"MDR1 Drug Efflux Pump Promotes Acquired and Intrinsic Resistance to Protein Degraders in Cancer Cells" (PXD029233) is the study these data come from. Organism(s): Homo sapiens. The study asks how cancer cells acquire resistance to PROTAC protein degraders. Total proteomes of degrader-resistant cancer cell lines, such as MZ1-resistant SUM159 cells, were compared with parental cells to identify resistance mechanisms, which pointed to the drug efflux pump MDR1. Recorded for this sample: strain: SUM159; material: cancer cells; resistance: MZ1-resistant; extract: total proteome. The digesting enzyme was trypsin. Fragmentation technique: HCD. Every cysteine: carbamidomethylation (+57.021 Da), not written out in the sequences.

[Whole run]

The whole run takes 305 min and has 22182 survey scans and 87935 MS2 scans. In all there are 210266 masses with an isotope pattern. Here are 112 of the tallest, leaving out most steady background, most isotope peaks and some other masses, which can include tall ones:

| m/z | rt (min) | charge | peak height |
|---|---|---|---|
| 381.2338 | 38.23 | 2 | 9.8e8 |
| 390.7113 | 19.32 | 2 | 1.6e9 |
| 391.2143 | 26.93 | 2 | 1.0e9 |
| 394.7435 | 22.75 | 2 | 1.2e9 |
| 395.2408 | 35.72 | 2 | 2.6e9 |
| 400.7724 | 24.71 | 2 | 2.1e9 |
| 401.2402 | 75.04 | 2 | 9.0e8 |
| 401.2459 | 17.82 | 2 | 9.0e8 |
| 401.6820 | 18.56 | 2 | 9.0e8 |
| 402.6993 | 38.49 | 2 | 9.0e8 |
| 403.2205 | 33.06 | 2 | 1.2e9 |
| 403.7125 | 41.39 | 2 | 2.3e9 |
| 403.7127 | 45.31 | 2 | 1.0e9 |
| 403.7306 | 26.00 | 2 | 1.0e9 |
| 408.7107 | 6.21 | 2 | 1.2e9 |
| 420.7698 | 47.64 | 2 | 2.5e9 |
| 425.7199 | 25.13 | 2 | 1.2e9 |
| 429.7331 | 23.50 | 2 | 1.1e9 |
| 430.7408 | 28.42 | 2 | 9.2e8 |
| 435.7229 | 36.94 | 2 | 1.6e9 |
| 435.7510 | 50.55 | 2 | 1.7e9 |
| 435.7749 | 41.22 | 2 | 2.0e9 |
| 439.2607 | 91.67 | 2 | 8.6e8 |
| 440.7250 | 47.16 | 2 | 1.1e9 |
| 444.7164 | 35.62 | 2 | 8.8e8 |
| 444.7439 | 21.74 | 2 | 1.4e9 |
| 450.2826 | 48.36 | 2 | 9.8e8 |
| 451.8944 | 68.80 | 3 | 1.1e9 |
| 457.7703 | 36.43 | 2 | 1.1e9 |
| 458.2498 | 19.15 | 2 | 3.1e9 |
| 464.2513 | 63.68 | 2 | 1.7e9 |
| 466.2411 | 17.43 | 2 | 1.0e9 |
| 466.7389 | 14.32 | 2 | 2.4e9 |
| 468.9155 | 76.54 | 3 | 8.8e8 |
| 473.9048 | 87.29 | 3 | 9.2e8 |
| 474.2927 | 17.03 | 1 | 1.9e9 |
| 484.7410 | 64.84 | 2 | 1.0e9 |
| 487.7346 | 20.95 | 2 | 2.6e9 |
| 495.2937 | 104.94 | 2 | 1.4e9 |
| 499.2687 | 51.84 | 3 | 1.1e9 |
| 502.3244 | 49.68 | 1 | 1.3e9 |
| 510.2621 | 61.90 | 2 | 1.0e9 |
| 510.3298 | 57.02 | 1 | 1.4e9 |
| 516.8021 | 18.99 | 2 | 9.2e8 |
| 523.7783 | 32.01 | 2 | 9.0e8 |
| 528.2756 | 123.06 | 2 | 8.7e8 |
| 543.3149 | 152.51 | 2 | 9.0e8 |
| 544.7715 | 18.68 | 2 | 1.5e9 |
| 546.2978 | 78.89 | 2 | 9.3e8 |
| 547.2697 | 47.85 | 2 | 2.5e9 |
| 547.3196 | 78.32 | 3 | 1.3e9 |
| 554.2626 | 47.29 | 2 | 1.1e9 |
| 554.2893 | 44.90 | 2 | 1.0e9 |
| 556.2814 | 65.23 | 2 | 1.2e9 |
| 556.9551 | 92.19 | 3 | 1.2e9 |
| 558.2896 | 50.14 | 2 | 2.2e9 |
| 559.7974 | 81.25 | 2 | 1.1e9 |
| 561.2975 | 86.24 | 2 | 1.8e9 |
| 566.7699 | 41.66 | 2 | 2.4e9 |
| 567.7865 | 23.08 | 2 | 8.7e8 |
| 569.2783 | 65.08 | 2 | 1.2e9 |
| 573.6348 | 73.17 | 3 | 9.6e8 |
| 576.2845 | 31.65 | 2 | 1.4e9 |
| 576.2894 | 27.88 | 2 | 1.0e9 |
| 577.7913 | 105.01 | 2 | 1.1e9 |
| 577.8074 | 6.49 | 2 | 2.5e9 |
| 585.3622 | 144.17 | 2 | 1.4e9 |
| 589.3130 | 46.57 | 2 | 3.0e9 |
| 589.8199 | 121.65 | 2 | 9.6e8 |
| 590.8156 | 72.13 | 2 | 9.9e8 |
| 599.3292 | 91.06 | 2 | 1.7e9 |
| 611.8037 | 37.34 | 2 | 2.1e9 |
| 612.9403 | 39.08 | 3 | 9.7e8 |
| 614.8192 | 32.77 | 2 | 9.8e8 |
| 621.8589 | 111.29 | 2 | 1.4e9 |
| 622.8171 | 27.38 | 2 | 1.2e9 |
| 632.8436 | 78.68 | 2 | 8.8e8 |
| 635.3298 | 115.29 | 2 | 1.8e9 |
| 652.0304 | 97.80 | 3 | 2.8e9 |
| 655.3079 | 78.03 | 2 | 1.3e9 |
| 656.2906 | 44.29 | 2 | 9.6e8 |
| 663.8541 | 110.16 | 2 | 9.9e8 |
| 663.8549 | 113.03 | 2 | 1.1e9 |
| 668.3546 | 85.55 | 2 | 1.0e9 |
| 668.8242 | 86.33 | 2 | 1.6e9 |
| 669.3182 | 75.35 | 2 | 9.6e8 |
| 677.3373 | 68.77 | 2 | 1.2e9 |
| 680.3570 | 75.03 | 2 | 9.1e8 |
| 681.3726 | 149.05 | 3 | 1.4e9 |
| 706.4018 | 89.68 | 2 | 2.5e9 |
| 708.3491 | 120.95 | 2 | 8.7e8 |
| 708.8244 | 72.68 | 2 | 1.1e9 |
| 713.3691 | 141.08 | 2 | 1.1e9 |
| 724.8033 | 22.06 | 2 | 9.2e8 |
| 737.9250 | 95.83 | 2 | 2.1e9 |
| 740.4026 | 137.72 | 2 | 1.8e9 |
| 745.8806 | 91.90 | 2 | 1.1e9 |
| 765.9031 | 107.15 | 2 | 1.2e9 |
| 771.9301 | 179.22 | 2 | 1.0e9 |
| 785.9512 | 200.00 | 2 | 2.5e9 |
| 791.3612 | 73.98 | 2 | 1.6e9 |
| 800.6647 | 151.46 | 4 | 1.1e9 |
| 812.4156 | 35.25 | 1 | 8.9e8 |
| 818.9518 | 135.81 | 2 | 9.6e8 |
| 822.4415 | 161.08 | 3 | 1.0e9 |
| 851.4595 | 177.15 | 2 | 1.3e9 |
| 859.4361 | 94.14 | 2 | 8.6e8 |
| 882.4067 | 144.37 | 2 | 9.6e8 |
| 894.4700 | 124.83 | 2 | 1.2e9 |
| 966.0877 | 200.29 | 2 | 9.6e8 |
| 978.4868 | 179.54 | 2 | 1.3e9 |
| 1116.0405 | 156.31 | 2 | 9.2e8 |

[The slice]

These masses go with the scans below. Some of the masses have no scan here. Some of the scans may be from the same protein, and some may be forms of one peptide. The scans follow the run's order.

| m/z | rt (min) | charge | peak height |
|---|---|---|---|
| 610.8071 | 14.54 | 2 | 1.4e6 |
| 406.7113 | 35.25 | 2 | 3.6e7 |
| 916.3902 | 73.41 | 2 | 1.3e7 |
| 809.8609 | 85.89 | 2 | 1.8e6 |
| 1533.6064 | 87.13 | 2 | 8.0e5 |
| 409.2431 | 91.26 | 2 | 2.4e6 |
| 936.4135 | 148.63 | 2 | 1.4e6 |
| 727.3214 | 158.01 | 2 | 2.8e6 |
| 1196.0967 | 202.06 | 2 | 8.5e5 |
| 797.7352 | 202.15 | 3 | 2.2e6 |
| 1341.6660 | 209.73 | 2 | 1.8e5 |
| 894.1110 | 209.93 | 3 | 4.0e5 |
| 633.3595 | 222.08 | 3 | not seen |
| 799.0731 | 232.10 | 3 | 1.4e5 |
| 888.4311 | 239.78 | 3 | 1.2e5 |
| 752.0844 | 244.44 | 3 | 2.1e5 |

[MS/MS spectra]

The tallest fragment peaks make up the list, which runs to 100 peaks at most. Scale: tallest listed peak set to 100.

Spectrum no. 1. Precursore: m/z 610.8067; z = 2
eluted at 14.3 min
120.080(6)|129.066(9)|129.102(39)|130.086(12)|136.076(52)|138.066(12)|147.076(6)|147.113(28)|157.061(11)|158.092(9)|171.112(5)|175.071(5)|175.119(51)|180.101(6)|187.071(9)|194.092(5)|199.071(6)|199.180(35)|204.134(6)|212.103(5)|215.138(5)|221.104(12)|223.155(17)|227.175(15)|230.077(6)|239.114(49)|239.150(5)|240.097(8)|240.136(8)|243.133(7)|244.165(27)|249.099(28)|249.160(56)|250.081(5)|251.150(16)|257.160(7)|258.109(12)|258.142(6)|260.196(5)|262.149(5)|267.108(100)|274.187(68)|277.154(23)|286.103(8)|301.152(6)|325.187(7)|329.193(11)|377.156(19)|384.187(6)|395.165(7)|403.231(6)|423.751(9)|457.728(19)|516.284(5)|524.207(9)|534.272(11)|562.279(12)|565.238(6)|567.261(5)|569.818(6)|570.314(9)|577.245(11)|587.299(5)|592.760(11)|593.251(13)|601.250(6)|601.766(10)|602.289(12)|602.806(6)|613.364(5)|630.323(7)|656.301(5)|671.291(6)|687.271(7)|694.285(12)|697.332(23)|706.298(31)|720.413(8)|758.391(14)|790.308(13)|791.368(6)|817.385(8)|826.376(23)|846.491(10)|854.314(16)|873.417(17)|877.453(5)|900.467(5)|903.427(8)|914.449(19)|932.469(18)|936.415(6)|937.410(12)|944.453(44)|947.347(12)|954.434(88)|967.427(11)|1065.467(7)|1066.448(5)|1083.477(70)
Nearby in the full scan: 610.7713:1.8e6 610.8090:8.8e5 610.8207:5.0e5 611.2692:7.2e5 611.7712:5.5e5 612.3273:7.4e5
Putative peptide: YLADQNNQVR 0.99
Source protein: Serine/threonine-protein phosphatase 4 regulatory subunit 1 (PPP4R1, Q8TF05)
What each peak is: 136.076 immonium Y, 158.092 y1-NH3, 175.119 y1, 249.160 a2, 257.160 y2-NH3, 274.187 y2, 277.154 b2, 516.284 y4, 602.289 precursor-NH3++, 758.391 y6, 873.417 y7, 944.453 y8
Probable second peptide in the scan: HEQEYMEVR/2 at m/z 610.77, with 267.108 b2, 395.165 b3, 403.231 y3, 524.207 b4, 534.272 y4, 687.271 b5, 697.332 y5, 826.376 y6, 954.434 y7, 1083.477 y8

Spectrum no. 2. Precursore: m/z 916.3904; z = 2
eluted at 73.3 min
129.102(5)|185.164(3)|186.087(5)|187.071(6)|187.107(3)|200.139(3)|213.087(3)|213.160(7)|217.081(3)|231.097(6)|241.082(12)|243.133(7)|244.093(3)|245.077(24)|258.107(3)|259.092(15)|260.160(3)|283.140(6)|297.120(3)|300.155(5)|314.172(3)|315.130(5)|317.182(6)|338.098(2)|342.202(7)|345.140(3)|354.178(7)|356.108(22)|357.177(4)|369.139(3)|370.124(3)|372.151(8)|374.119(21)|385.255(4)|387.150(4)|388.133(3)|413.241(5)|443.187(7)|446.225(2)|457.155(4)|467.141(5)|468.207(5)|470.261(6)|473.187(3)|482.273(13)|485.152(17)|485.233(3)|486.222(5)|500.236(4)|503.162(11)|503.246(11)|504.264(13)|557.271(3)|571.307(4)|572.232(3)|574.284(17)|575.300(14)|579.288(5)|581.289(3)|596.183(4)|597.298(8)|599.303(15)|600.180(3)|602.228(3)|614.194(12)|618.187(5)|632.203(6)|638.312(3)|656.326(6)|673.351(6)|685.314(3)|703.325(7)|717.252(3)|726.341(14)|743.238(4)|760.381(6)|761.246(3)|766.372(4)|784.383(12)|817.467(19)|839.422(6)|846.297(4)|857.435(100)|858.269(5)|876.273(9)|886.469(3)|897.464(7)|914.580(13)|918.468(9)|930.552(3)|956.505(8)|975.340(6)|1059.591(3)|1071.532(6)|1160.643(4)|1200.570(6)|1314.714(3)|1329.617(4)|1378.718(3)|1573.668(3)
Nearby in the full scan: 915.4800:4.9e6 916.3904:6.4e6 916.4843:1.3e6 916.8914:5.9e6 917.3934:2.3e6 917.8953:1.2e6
Putative peptide: EEDEEEDVPGQAKDEL 0.99
Source protein: Calreticulin (CALR, P27797)
What each peak is: 186.087 internal-GQ, 200.139 internal-AK, 217.081 internal-ED-CO, 231.097 a2, 241.082 b2-H2O, 243.133 y2-H2O, 245.077 internal-ED, 259.092 b2, 283.140 internal-PGQ, 354.178 internal-PGQA, 356.108 b3-H2O, 370.124 internal-EEE-H2O, 374.119 b3, 388.133 internal-EEE, 473.187 internal-EEDV, 482.273 internal-PGQAK, 485.152 b4-H2O, 503.162 b4, 504.264 y4, 575.300 y5, 597.298 internal-PGQAKD, 614.194 b5-H2O, 632.203 b5, 743.238 b6-H2O, 760.381 y7, 761.246 b6, 839.422 y8-H2O, 857.435 y8, 858.269 b7-H2O, 876.273 b7, 956.505 y9, 975.340 b8, 1071.532 y10, 1200.570 y11, 1329.617 y12

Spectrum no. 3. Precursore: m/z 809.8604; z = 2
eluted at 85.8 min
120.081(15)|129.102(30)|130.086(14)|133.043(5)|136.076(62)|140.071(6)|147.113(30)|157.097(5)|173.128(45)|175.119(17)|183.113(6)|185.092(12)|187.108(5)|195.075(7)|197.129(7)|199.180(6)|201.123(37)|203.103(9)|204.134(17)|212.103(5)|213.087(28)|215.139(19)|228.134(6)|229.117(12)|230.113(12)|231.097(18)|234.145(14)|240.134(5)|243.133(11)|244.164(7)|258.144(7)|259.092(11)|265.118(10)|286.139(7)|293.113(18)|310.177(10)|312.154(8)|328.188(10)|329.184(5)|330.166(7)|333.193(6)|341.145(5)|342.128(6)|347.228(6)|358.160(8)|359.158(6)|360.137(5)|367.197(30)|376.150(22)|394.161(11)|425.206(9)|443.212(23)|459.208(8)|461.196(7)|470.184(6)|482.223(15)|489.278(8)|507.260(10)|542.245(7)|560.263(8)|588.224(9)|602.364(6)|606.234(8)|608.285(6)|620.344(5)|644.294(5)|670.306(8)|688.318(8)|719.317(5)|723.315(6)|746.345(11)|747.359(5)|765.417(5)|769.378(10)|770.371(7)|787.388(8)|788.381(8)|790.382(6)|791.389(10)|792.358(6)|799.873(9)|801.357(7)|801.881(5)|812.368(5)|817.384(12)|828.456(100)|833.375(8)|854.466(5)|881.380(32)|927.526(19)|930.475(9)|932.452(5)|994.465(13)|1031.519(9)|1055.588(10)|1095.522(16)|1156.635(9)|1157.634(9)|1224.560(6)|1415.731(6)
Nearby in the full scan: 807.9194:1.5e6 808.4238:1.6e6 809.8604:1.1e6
Putative peptide: ETYETLASDM(+15.99)QWK selected as M+1 0.99
Source protein: Serine/threonine-protein phosphatase 4 regulatory subunit 1 (PPP4R1, Q8TF05)
What each peak is: 129.102 y1-H2O, 130.086 y1-NH3, 136.076 immonium Y, 147.113 y1, 203.103 a2, 213.087 b2-H2O, 231.097 b2, 333.193 y2, 376.150 b3-H2O, 394.161 b3, 606.234 b5-H2O, 608.285 y4, 719.317 b6-H2O, 723.315 y5, 746.345 y6-CH4SO, 817.384 y7-CH4SO, 881.380 y7, 994.465 y8, 1031.519 y9-CH4SO, 1095.522 y9, 1224.560 y10

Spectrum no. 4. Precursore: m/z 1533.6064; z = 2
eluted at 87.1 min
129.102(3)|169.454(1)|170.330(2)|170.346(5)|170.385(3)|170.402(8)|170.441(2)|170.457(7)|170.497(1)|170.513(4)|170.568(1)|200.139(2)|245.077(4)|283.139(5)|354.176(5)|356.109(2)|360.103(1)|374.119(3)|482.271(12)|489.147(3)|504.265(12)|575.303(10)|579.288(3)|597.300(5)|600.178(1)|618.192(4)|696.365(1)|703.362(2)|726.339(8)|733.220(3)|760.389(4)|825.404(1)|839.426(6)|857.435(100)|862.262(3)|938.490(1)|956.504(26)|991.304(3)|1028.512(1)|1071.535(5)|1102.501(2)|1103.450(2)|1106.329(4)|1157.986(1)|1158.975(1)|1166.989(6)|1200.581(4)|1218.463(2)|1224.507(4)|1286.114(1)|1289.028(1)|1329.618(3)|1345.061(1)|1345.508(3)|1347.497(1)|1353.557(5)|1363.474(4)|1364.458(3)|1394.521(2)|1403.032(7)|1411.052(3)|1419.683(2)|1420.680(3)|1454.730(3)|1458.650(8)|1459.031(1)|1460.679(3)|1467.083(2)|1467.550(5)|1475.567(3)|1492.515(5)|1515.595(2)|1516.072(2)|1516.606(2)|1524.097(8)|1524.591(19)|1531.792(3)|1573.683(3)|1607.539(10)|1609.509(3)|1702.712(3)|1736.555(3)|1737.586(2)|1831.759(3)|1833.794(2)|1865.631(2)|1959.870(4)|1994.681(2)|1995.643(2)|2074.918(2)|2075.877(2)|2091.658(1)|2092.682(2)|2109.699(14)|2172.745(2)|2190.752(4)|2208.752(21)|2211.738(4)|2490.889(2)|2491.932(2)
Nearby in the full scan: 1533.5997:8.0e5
Putative peptide: DEDEEDEEDKEEDEEEDVPGQAKDEL selected as M+1 0.99
Source protein: Calreticulin (CALR, P27797)
What each peak is: 200.139 internal-AK, 245.077 b2, 283.139 internal-PGQ, 354.176 internal-PGQA, 356.109 internal-EDE-H2O, 360.103 b3, 374.119 internal-EDE, 482.271 internal-PGQAK, 489.147 b4, 504.265 y4, 575.303 y5, 597.300 internal-PGQAKD, 600.178 b5-H2O, 618.192 b5, 703.362 y6, 733.220 b6, 760.389 y7, 839.426 y8-H2O, 857.435 y8, 862.262 b7, 938.490 y9-H2O, 956.504 y9, 991.304 b8, 1071.535 y10, 1106.329 b9, 1157.986 y20-H2O++, 1166.989 y20++, 1200.581 y11, 1224.507 y21++, 1289.028 y22++, 1329.618 y12, 1345.061 y23-NH3++, 1345.508 b23++, 1353.557 y23++, 1363.474 b11, 1394.521 b24-NH3++, 1403.032 b24++, 1411.052 y24++, 1458.650 y13, 1459.031 b25-NH3++, 1467.083 y25-NH3++, 1467.550 b25++, 1475.567 y25++, 1492.515 b12, 1524.097 precursor-H2O++, 1524.591 precursor-NH3++, 1573.683 y14, 1607.539 b13, 1702.712 y15, 1736.555 b14, 1831.759 y16, 1865.631 b15, 1959.870 y17, 1994.681 b16, 2074.918 y18, 2091.658 b17-H2O, 2092.682 b17-NH3, 2109.699 b17, 2190.752 b18-H2O, 2208.752 b18, 2490.889 b21

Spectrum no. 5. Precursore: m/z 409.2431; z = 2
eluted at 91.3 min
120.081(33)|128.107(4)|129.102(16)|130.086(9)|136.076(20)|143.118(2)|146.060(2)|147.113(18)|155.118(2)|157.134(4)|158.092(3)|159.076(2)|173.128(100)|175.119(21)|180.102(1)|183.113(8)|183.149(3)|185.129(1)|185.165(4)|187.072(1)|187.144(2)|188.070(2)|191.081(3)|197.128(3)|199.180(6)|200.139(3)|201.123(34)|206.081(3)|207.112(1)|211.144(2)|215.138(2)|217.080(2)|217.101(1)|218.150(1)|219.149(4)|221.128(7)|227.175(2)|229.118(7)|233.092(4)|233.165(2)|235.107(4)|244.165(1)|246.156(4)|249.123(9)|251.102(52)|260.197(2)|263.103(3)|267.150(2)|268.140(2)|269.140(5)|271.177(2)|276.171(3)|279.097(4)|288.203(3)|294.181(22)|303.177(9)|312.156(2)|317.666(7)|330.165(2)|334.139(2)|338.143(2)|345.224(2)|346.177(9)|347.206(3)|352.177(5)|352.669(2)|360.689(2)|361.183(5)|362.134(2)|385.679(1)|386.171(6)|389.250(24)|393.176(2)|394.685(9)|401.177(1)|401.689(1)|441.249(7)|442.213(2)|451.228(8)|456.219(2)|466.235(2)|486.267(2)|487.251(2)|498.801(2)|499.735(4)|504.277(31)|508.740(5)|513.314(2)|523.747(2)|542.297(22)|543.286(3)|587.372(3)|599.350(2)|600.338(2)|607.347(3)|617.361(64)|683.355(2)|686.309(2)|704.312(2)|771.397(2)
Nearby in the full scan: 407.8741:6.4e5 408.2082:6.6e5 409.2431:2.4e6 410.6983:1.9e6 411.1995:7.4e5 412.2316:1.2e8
Putative peptide: SLLDTLR 0.99
Source protein: Serine/threonine-protein phosphatase 4 regulatory subunit 1 (PPP4R1, Q8TF05)
What each peak is: 158.092 y1-NH3, 173.128 a2, 175.119 y1, 183.113 b2-H2O, 187.144 internal-TL-CO, 197.128 internal-TL-H2O, 199.180 internal-LL-CO, 201.123 b2, 215.138 internal-TL, 217.080 internal-DT, 227.175 internal-LL, 229.118 internal-LD, 271.177 y2-NH3, 288.203 y2, 312.156 internal-LDT-H2O, 330.165 internal-LDT, 389.250 y3, 486.267 y4-H2O, 487.251 y4-NH3, 504.277 y4, 599.350 y5-H2O, 600.338 y5-NH3, 617.361 y5

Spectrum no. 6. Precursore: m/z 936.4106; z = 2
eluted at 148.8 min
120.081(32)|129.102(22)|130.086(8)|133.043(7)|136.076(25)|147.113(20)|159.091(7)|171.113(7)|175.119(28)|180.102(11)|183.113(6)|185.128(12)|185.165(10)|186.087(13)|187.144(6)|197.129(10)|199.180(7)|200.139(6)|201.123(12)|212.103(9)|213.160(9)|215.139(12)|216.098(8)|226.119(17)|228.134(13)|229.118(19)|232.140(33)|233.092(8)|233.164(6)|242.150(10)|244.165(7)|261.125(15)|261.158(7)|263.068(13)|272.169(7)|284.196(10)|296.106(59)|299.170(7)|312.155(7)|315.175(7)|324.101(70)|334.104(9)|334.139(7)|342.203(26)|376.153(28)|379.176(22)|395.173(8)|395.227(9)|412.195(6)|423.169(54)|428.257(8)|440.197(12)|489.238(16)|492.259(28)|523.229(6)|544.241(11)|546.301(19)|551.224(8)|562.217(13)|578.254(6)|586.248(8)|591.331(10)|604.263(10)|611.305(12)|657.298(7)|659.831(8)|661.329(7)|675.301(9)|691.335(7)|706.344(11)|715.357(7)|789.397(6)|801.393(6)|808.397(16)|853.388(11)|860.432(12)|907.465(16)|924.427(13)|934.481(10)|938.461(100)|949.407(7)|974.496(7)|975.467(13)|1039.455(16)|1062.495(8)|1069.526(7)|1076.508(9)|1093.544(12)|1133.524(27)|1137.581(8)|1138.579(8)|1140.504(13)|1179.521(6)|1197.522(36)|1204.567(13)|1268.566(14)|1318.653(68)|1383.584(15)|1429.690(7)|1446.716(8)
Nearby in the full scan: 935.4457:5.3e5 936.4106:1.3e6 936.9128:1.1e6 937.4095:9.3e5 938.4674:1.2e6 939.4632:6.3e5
Putative peptide: LDLM(+15.99)DAGTDAMDVLM(+31.99)GR 0.80 / LDLM(+15.99)DAGTDAM(+31.99)DVLMGR 0.10
The site of the modification is ambiguous.
Source protein: Dynamin-1-like protein (DNM1L, O00429)
What each peak is (first sequence): 175.119 y1, 201.123 a2, 229.118 b2, 232.140 y2, 334.104 internal-M(+15.99)DA, 342.203 b3, 376.153 internal-DLM(+15.99), 395.173 y3, 489.238 b4, 586.248 b5-H2O, 604.263 b5, 611.305 b6-CH4SO, 657.298 b6-H2O, 675.301 b6, 853.388 y7, 924.427 y8, 1039.455 y9, 1140.504 y10, 1179.521 y11-H2O, 1197.522 y11, 1268.566 y12, 1383.584 y13

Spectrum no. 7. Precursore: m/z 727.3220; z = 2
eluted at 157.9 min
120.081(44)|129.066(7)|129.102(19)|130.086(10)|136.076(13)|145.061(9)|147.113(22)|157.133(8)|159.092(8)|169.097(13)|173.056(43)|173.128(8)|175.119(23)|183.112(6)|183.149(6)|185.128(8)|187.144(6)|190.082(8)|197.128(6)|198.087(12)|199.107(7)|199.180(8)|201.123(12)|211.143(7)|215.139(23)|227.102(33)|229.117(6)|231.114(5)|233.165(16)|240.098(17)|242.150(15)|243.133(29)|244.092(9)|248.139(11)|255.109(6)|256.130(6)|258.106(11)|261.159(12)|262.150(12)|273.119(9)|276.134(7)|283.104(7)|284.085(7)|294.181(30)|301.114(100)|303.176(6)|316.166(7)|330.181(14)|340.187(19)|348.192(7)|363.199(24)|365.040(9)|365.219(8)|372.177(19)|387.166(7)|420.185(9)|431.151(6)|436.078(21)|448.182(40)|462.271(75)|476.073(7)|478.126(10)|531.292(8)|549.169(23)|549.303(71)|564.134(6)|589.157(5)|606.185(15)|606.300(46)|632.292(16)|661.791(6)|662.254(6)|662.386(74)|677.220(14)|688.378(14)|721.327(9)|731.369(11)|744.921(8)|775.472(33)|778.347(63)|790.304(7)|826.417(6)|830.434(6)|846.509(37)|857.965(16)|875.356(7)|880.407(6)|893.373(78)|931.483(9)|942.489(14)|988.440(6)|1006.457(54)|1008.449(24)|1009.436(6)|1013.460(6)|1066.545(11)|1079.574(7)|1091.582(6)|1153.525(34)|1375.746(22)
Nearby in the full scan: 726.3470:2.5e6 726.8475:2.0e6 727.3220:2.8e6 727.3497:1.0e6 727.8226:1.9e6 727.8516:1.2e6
Putative peptide: (+43.01)-EQFLDGDGWTSR 0.90
Source protein: Calreticulin (CALR, P27797)
What each peak is: 120.081 immonium F, 145.061 a1, 159.092 immonium W, 173.056 b1, 175.119 y1, 262.150 y2, 273.119 a2, 283.104 b2-H2O, 284.085 b2-NH3, 301.114 b2, 363.199 y3, 420.185 a3, 431.151 b3-NH3, 448.182 b3, 606.300 y5, 632.292 y11-H2O++, 721.327 y6, 778.347 y7, 875.356 y8-H2O, 893.373 y8, 988.440 y9-H2O, 1006.457 y9, 1153.525 y10

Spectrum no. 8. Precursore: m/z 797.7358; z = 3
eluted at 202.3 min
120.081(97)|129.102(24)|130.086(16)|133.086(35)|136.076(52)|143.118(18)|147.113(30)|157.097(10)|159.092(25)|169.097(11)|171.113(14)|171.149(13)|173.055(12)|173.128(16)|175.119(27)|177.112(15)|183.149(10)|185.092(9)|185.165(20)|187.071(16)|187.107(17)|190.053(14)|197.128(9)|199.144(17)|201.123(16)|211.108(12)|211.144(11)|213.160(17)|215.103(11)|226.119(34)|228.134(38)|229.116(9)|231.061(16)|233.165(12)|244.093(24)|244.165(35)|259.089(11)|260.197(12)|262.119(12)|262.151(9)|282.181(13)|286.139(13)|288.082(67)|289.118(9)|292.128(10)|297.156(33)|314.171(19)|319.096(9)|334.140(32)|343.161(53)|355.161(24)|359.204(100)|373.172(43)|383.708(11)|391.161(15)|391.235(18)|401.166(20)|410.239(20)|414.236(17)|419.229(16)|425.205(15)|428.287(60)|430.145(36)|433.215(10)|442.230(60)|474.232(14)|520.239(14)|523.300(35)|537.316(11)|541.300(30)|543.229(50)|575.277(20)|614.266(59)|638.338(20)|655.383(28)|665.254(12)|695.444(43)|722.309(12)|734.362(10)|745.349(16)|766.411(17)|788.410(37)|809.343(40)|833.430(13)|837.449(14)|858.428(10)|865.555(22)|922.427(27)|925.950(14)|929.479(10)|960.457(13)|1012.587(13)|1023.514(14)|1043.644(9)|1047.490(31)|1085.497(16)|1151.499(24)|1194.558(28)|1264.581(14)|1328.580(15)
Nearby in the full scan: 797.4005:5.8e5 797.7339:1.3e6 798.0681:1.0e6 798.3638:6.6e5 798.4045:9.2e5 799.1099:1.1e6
Putative peptide: VQDVVPQALLDQYLSM(+15.99)TDPSR 0.99
Source protein: Serine/threonine-protein phosphatase 4 regulatory subunit 1 (PPP4R1, Q8TF05)
What each peak is: 136.076 immonium Y, 175.119 y1, 211.108 b2-NH3, 228.134 b2, 262.151 y2, 297.156 internal-PQA, 314.171 internal-DVV, 343.161 b3, 359.204 y3, 401.166 internal-TDPS, 410.239 internal-PQAL, 414.236 a4, 425.205 b4-NH3, 442.230 b4, 474.232 y4, 520.239 internal-LDQY, 541.300 b5, 575.277 y5, 722.309 y6, 745.349 y7-CH4SO, 766.411 b7, 809.343 y7, 837.449 b8, 858.428 y8-CH4SO, 922.427 y8, 925.950 y16++, 1085.497 y9, 1264.581 y11-CH4SO, 1328.580 y11

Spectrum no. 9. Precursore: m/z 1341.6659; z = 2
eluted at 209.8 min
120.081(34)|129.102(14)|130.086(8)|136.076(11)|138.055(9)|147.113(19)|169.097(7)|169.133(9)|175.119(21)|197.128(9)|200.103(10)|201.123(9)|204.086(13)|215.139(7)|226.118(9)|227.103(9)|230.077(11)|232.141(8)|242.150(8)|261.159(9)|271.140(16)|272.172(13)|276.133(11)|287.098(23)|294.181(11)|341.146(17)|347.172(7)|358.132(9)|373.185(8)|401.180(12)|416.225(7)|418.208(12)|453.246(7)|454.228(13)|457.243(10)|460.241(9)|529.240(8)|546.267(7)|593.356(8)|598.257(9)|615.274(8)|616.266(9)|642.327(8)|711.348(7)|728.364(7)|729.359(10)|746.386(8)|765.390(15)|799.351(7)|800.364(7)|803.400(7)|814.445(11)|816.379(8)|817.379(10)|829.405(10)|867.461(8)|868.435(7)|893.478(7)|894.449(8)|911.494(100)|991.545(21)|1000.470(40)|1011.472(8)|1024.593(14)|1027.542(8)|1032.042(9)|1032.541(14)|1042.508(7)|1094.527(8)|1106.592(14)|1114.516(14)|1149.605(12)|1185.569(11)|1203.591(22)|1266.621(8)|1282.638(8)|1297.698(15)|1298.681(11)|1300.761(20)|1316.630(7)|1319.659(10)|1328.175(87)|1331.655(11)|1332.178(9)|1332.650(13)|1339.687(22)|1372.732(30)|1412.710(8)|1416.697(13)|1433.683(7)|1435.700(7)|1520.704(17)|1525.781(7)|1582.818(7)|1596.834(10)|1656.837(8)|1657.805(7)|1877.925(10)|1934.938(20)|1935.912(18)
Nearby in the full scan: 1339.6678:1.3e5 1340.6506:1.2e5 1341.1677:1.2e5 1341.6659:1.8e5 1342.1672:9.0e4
Putative peptide: QAAFQSLGPFISTFANPSSSGQYFK selected as M+2 0.99
Source protein: Serine/threonine-protein phosphatase 4 regulatory subunit 1 (PPP4R1, Q8TF05)
What each peak is: 120.081 immonium F, 129.102 y1-H2O, 130.086 y1-NH3, 136.076 immonium Y, 147.113 y1, 200.103 b2, 271.140 b3, 294.181 y2, 347.172 internal-AFQ, 401.180 b4-NH3, 418.208 b4, 457.243 y3, 529.240 b5-NH3, 546.267 b5, 616.266 b6-NH3, 642.327 y5, 711.348 y6-H2O, 728.364 b7-H2O, 729.359 y6, 746.386 b7, 799.351 y7-NH3, 803.400 b8, 816.379 y7, 817.379 y7 13C, 1000.470 y9, 1114.516 y10, 1185.569 y11, 1331.655 precursor-H2O++, 1433.683 y13, 1520.704 y14, 1877.925 y17, 1934.938 y18

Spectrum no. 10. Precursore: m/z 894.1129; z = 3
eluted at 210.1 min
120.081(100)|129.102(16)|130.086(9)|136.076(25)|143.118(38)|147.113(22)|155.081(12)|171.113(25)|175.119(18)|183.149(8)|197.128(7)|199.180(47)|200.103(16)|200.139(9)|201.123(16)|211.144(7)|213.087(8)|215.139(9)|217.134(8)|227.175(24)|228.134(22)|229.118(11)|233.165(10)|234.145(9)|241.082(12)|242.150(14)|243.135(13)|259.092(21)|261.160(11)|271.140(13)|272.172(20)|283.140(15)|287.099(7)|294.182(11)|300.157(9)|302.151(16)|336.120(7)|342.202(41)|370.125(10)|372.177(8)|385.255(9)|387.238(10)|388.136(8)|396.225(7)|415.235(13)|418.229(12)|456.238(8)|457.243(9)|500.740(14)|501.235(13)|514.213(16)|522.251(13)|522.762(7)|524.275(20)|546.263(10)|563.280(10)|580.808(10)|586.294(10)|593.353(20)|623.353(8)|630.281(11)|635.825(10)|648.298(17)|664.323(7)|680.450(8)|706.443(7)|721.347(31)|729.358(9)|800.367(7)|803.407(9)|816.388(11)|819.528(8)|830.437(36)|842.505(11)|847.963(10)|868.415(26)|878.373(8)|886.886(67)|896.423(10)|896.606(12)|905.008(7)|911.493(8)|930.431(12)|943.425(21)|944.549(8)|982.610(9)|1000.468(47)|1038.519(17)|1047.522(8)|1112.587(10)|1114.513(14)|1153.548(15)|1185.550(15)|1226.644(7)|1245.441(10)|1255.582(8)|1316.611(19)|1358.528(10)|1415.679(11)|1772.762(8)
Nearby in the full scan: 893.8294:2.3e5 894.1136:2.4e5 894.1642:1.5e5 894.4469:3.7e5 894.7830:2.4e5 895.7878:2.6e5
Putative peptide: QAAFQSLGPFISTFANPSSSGQYFK 0.90
Source protein: Serine/threonine-protein phosphatase 4 regulatory subunit 1 (PPP4R1, Q8TF05)
What each peak is: 120.081 immonium F, 129.102 y1-H2O, 130.086 y1-NH3, 136.076 immonium Y, 147.113 y1, 200.103 b2, 271.140 b3, 283.140 internal-ANP, 294.182 y2, 302.151 internal-GPF, 415.235 internal-LGPF, 457.243 y3, 500.740 y9++, 546.263 b5, 729.358 y6, 803.407 b8, 816.388 y7, 1000.468 y9, 1047.522 b10, 1114.513 y10, 1185.550 y11

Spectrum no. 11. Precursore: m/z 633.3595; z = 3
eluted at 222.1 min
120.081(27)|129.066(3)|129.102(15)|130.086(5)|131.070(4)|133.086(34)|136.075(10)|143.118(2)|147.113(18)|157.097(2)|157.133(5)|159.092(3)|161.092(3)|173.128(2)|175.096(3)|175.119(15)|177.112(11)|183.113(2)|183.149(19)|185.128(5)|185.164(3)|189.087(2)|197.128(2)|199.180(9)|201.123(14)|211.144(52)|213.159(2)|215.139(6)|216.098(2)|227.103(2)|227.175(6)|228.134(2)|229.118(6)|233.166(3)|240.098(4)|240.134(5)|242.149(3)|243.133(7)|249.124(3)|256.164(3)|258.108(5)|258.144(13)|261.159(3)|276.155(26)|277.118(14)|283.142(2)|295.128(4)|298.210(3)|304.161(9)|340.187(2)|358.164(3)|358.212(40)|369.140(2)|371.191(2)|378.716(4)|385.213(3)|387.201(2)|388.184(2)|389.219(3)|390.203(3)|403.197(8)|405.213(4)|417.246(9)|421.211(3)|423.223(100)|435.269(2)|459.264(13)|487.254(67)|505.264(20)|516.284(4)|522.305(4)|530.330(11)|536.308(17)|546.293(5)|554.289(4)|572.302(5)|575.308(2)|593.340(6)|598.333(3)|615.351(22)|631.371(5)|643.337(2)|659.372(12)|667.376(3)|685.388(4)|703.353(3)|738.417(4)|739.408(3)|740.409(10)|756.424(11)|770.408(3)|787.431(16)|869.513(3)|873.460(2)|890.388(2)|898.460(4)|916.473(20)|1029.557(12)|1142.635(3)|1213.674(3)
Putative peptide: TSQAALLALLEQELIER 0.99
Source protein: Serine/threonine-protein phosphatase 4 regulatory subunit 1 (PPP4R1, Q8TF05)
What each peak is: 161.092 a2, 175.119 y1, 189.087 b2, 304.161 y2, 385.213 y6-H2O++, 388.184 b4, 417.246 y3, 530.330 y4, 554.289 b6-H2O, 572.302 b6, 598.333 y10-H2O++, 659.372 y5, 667.376 b7-H2O, 685.388 b7, 738.417 b8-H2O, 756.424 b8, 770.408 y6-NH3, 787.431 y6, 869.513 b9, 898.460 y7-H2O, 916.473 y7, 1029.557 y8, 1142.635 y9, 1213.674 y10

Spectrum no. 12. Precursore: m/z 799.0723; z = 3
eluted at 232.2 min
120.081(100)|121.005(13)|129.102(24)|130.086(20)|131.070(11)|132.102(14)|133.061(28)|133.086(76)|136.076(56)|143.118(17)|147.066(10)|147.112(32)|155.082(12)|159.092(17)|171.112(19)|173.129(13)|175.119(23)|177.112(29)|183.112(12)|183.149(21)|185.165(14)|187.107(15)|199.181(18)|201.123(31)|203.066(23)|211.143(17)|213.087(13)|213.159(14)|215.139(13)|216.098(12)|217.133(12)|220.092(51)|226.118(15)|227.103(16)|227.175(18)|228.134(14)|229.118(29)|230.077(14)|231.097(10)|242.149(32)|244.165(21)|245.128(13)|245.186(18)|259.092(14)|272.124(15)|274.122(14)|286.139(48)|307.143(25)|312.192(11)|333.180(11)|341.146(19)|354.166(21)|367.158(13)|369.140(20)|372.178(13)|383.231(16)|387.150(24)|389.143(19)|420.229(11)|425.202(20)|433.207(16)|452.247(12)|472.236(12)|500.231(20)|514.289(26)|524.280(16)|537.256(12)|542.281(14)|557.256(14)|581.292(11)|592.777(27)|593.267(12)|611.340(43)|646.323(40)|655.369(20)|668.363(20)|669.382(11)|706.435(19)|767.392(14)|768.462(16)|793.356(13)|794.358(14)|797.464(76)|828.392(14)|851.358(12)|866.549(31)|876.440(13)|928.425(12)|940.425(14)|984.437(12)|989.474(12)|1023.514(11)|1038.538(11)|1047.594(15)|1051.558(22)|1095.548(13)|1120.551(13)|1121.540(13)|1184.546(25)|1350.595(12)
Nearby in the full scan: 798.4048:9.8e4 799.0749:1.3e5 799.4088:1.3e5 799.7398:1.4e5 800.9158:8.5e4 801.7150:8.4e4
Putative peptide: EELAVLLLQSDPFFM(+15.99)PEICK 0.99
Source protein: Zinc finger CCCH-type antiviral protein 1 (ZC3HAV1, Q7Z2W4)
What each peak is: 120.081 immonium F, 129.102 y1-H2O, 130.086 y1-NH3, 147.112 y1, 231.097 a2, 259.092 b2, 307.143 y2, 354.166 b3-H2O, 372.178 b3, 420.229 y3, 425.202 b4-H2O, 514.289 a5, 542.281 b5, 592.777 y9++, 646.323 y5, 655.369 b6, 793.356 y6, 794.358 y6 13C, 940.425 y7, 1120.551 y9-CH4SO, 1184.546 y9

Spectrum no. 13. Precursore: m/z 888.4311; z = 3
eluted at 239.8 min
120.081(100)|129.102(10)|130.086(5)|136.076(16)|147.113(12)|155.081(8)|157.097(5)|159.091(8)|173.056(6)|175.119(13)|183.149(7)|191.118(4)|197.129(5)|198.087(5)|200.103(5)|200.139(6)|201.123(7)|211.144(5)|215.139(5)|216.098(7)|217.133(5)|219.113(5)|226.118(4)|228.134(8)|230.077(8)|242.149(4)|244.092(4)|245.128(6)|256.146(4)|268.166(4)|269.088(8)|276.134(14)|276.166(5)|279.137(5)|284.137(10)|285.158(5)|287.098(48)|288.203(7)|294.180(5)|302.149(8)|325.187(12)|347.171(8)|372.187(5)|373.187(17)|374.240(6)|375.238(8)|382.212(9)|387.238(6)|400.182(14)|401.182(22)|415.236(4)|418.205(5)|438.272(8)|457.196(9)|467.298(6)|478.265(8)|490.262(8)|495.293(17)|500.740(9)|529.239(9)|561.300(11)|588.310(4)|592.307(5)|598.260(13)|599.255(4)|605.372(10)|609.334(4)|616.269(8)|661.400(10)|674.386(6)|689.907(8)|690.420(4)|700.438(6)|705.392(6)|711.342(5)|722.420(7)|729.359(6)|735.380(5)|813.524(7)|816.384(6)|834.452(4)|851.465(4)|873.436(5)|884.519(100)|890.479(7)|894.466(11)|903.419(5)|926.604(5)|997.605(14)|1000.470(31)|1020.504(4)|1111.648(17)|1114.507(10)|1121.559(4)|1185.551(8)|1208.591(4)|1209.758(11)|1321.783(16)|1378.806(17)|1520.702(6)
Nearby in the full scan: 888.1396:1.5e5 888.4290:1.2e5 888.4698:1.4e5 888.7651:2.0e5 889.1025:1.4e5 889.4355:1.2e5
Relative to scan 10, this peptide measures about 17.05 Da lighter. The peaks in common include scan 10's y1, y2, y7, y9, y9++, y10 and y11.
Putative peptide: (-17.03)-QAAFQSLGPFISTFANPSSSGQYFK 0.99
Source protein: Serine/threonine-protein phosphatase 4 regulatory subunit 1 (PPP4R1, Q8TF05)
What each peak is: 120.081 immonium F, 129.102 y1-H2O, 130.086 y1-NH3, 136.076 immonium Y, 147.113 y1, 155.081 a2, 226.118 a3, 268.166 internal-LGP, 294.180 y2, 302.149 internal-GPF, 347.171 internal-AFQ, 373.187 a4, 400.182 y7-NH3++, 401.182 b4, 415.236 internal-LGPF, 418.205 internal-AAFQ, 500.740 y9++, 529.239 b5, 598.260 b6-H2O, 616.269 b6, 711.342 b7-H2O, 729.359 b7, 816.384 y7, 903.419 y8, 1000.470 y9, 1114.507 y10, 1185.551 y11, 1520.702 y14

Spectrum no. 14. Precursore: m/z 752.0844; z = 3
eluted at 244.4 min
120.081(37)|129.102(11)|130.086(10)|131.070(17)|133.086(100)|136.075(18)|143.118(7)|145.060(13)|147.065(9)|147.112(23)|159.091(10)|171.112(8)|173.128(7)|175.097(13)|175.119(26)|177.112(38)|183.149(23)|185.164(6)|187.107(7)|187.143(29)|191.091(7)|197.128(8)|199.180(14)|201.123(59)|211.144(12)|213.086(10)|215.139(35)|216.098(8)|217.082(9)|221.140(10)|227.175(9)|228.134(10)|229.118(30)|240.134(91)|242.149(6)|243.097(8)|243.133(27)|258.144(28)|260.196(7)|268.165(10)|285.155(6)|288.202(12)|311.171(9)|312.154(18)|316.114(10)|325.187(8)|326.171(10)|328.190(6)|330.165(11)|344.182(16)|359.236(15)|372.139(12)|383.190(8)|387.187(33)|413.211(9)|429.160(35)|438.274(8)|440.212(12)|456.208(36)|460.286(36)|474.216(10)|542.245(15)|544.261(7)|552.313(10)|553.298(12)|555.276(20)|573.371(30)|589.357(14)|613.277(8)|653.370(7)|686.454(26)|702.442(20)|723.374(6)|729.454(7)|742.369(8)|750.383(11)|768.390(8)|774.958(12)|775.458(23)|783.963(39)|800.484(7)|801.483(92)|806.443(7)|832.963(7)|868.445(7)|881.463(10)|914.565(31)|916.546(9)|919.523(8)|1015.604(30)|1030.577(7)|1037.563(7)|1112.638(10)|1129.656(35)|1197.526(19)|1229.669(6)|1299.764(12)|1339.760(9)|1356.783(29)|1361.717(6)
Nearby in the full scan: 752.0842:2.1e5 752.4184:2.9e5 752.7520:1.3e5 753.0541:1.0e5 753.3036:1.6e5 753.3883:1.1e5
Putative peptide: (+43.01)-TLESVDPLGGLNTIDILTAIR 0.90
Source protein: Dynamin-1-like protein (DNM1L, O00429)
What each peak is: 145.060 b1, 175.119 y1, 228.134 internal-LGG, 240.134 b2-H2O, 258.144 b2, 268.165 internal-PLG, 285.155 internal-GLN, 288.202 y2, 312.154 internal-VDP, 325.187 internal-PLGG, 326.171 internal-DPL, 330.165 internal-LES, 359.236 y3, 383.190 internal-DPLG, 387.187 b3, 456.208 b4-H2O, 460.286 y4, 474.216 b4, 552.313 internal-PLGGLN, 555.276 b5-H2O, 573.371 y5, 686.454 y6, 774.958 y15-H2O++, 775.458 y15-H2O++ 13C, 783.963 y15++, 801.483 y7, 832.963 y16-NH3++, 914.565 y8, 1015.604 y9, 1112.638 y10-NH3, 1129.656 y10, 1299.764 y12, 1339.760 y13-NH3, 1356.783 y13

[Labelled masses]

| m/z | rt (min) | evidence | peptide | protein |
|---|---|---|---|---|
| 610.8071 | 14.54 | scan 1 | YLADQNNQVR | PPP4R1 |
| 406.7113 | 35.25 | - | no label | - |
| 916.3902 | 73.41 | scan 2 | EEDEEEDVPGQAKDEL | CALR |
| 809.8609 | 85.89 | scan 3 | ETYETLASDM(+15.99)QWK selected as M+1 | PPP4R1 |
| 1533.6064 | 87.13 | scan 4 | DEDEEDEEDKEEDEEEDVPGQAKDEL selected as M+1 | CALR |
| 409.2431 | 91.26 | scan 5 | SLLDTLR | PPP4R1 |
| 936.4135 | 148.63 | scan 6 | LDLM(+15.99)DAGTDAMDVLM(+31.99)GR (site uncertain) | DNM1L |
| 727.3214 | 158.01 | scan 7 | (+43.01)-EQFLDGDGWTSR | CALR |
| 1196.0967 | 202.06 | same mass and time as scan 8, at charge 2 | VQDVVPQALLDQYLSM(+15.99)TDPSR | PPP4R1 |
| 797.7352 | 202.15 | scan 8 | VQDVVPQALLDQYLSM(+15.99)TDPSR | PPP4R1 |
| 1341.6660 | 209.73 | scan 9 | QAAFQSLGPFISTFANPSSSGQYFK selected as M+2 | PPP4R1 |
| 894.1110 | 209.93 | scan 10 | QAAFQSLGPFISTFANPSSSGQYFK | PPP4R1 |
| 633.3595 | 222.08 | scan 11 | TSQAALLALLEQELIER | PPP4R1 |
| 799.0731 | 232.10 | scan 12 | EELAVLLLQSDPFFM(+15.99)PEICK | ZC3HAV1 |
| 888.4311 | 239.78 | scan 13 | (-17.03)-QAAFQSLGPFISTFANPSSSGQYFK | PPP4R1 |
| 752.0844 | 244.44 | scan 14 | (+43.01)-TLESVDPLGGLNTIDILTAIR | DNM1L |

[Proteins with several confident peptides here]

- Scans 1, 3, 5, 8, 9, 10, 11 and 13: 6 peptides of Serine/threonine-protein phosphatase 4 regulatory subunit 1 (PPP4R1, Q8TF05). These scans cover residues 69-75, 139-148, 150-166, 309-333, 613-633 and 666-678 of its 950 residues.
- Scans 2, 4 and 7: 3 peptides of Calreticulin (CALR, P27797). These scans cover residues 25-36 and 392-417 of its 417 residues.
- Scans 6 and 14: 2 peptides of Dynamin-1-like protein (DNM1L, O00429). These scans cover residues 217-233 and 377-397 of its 736 residues.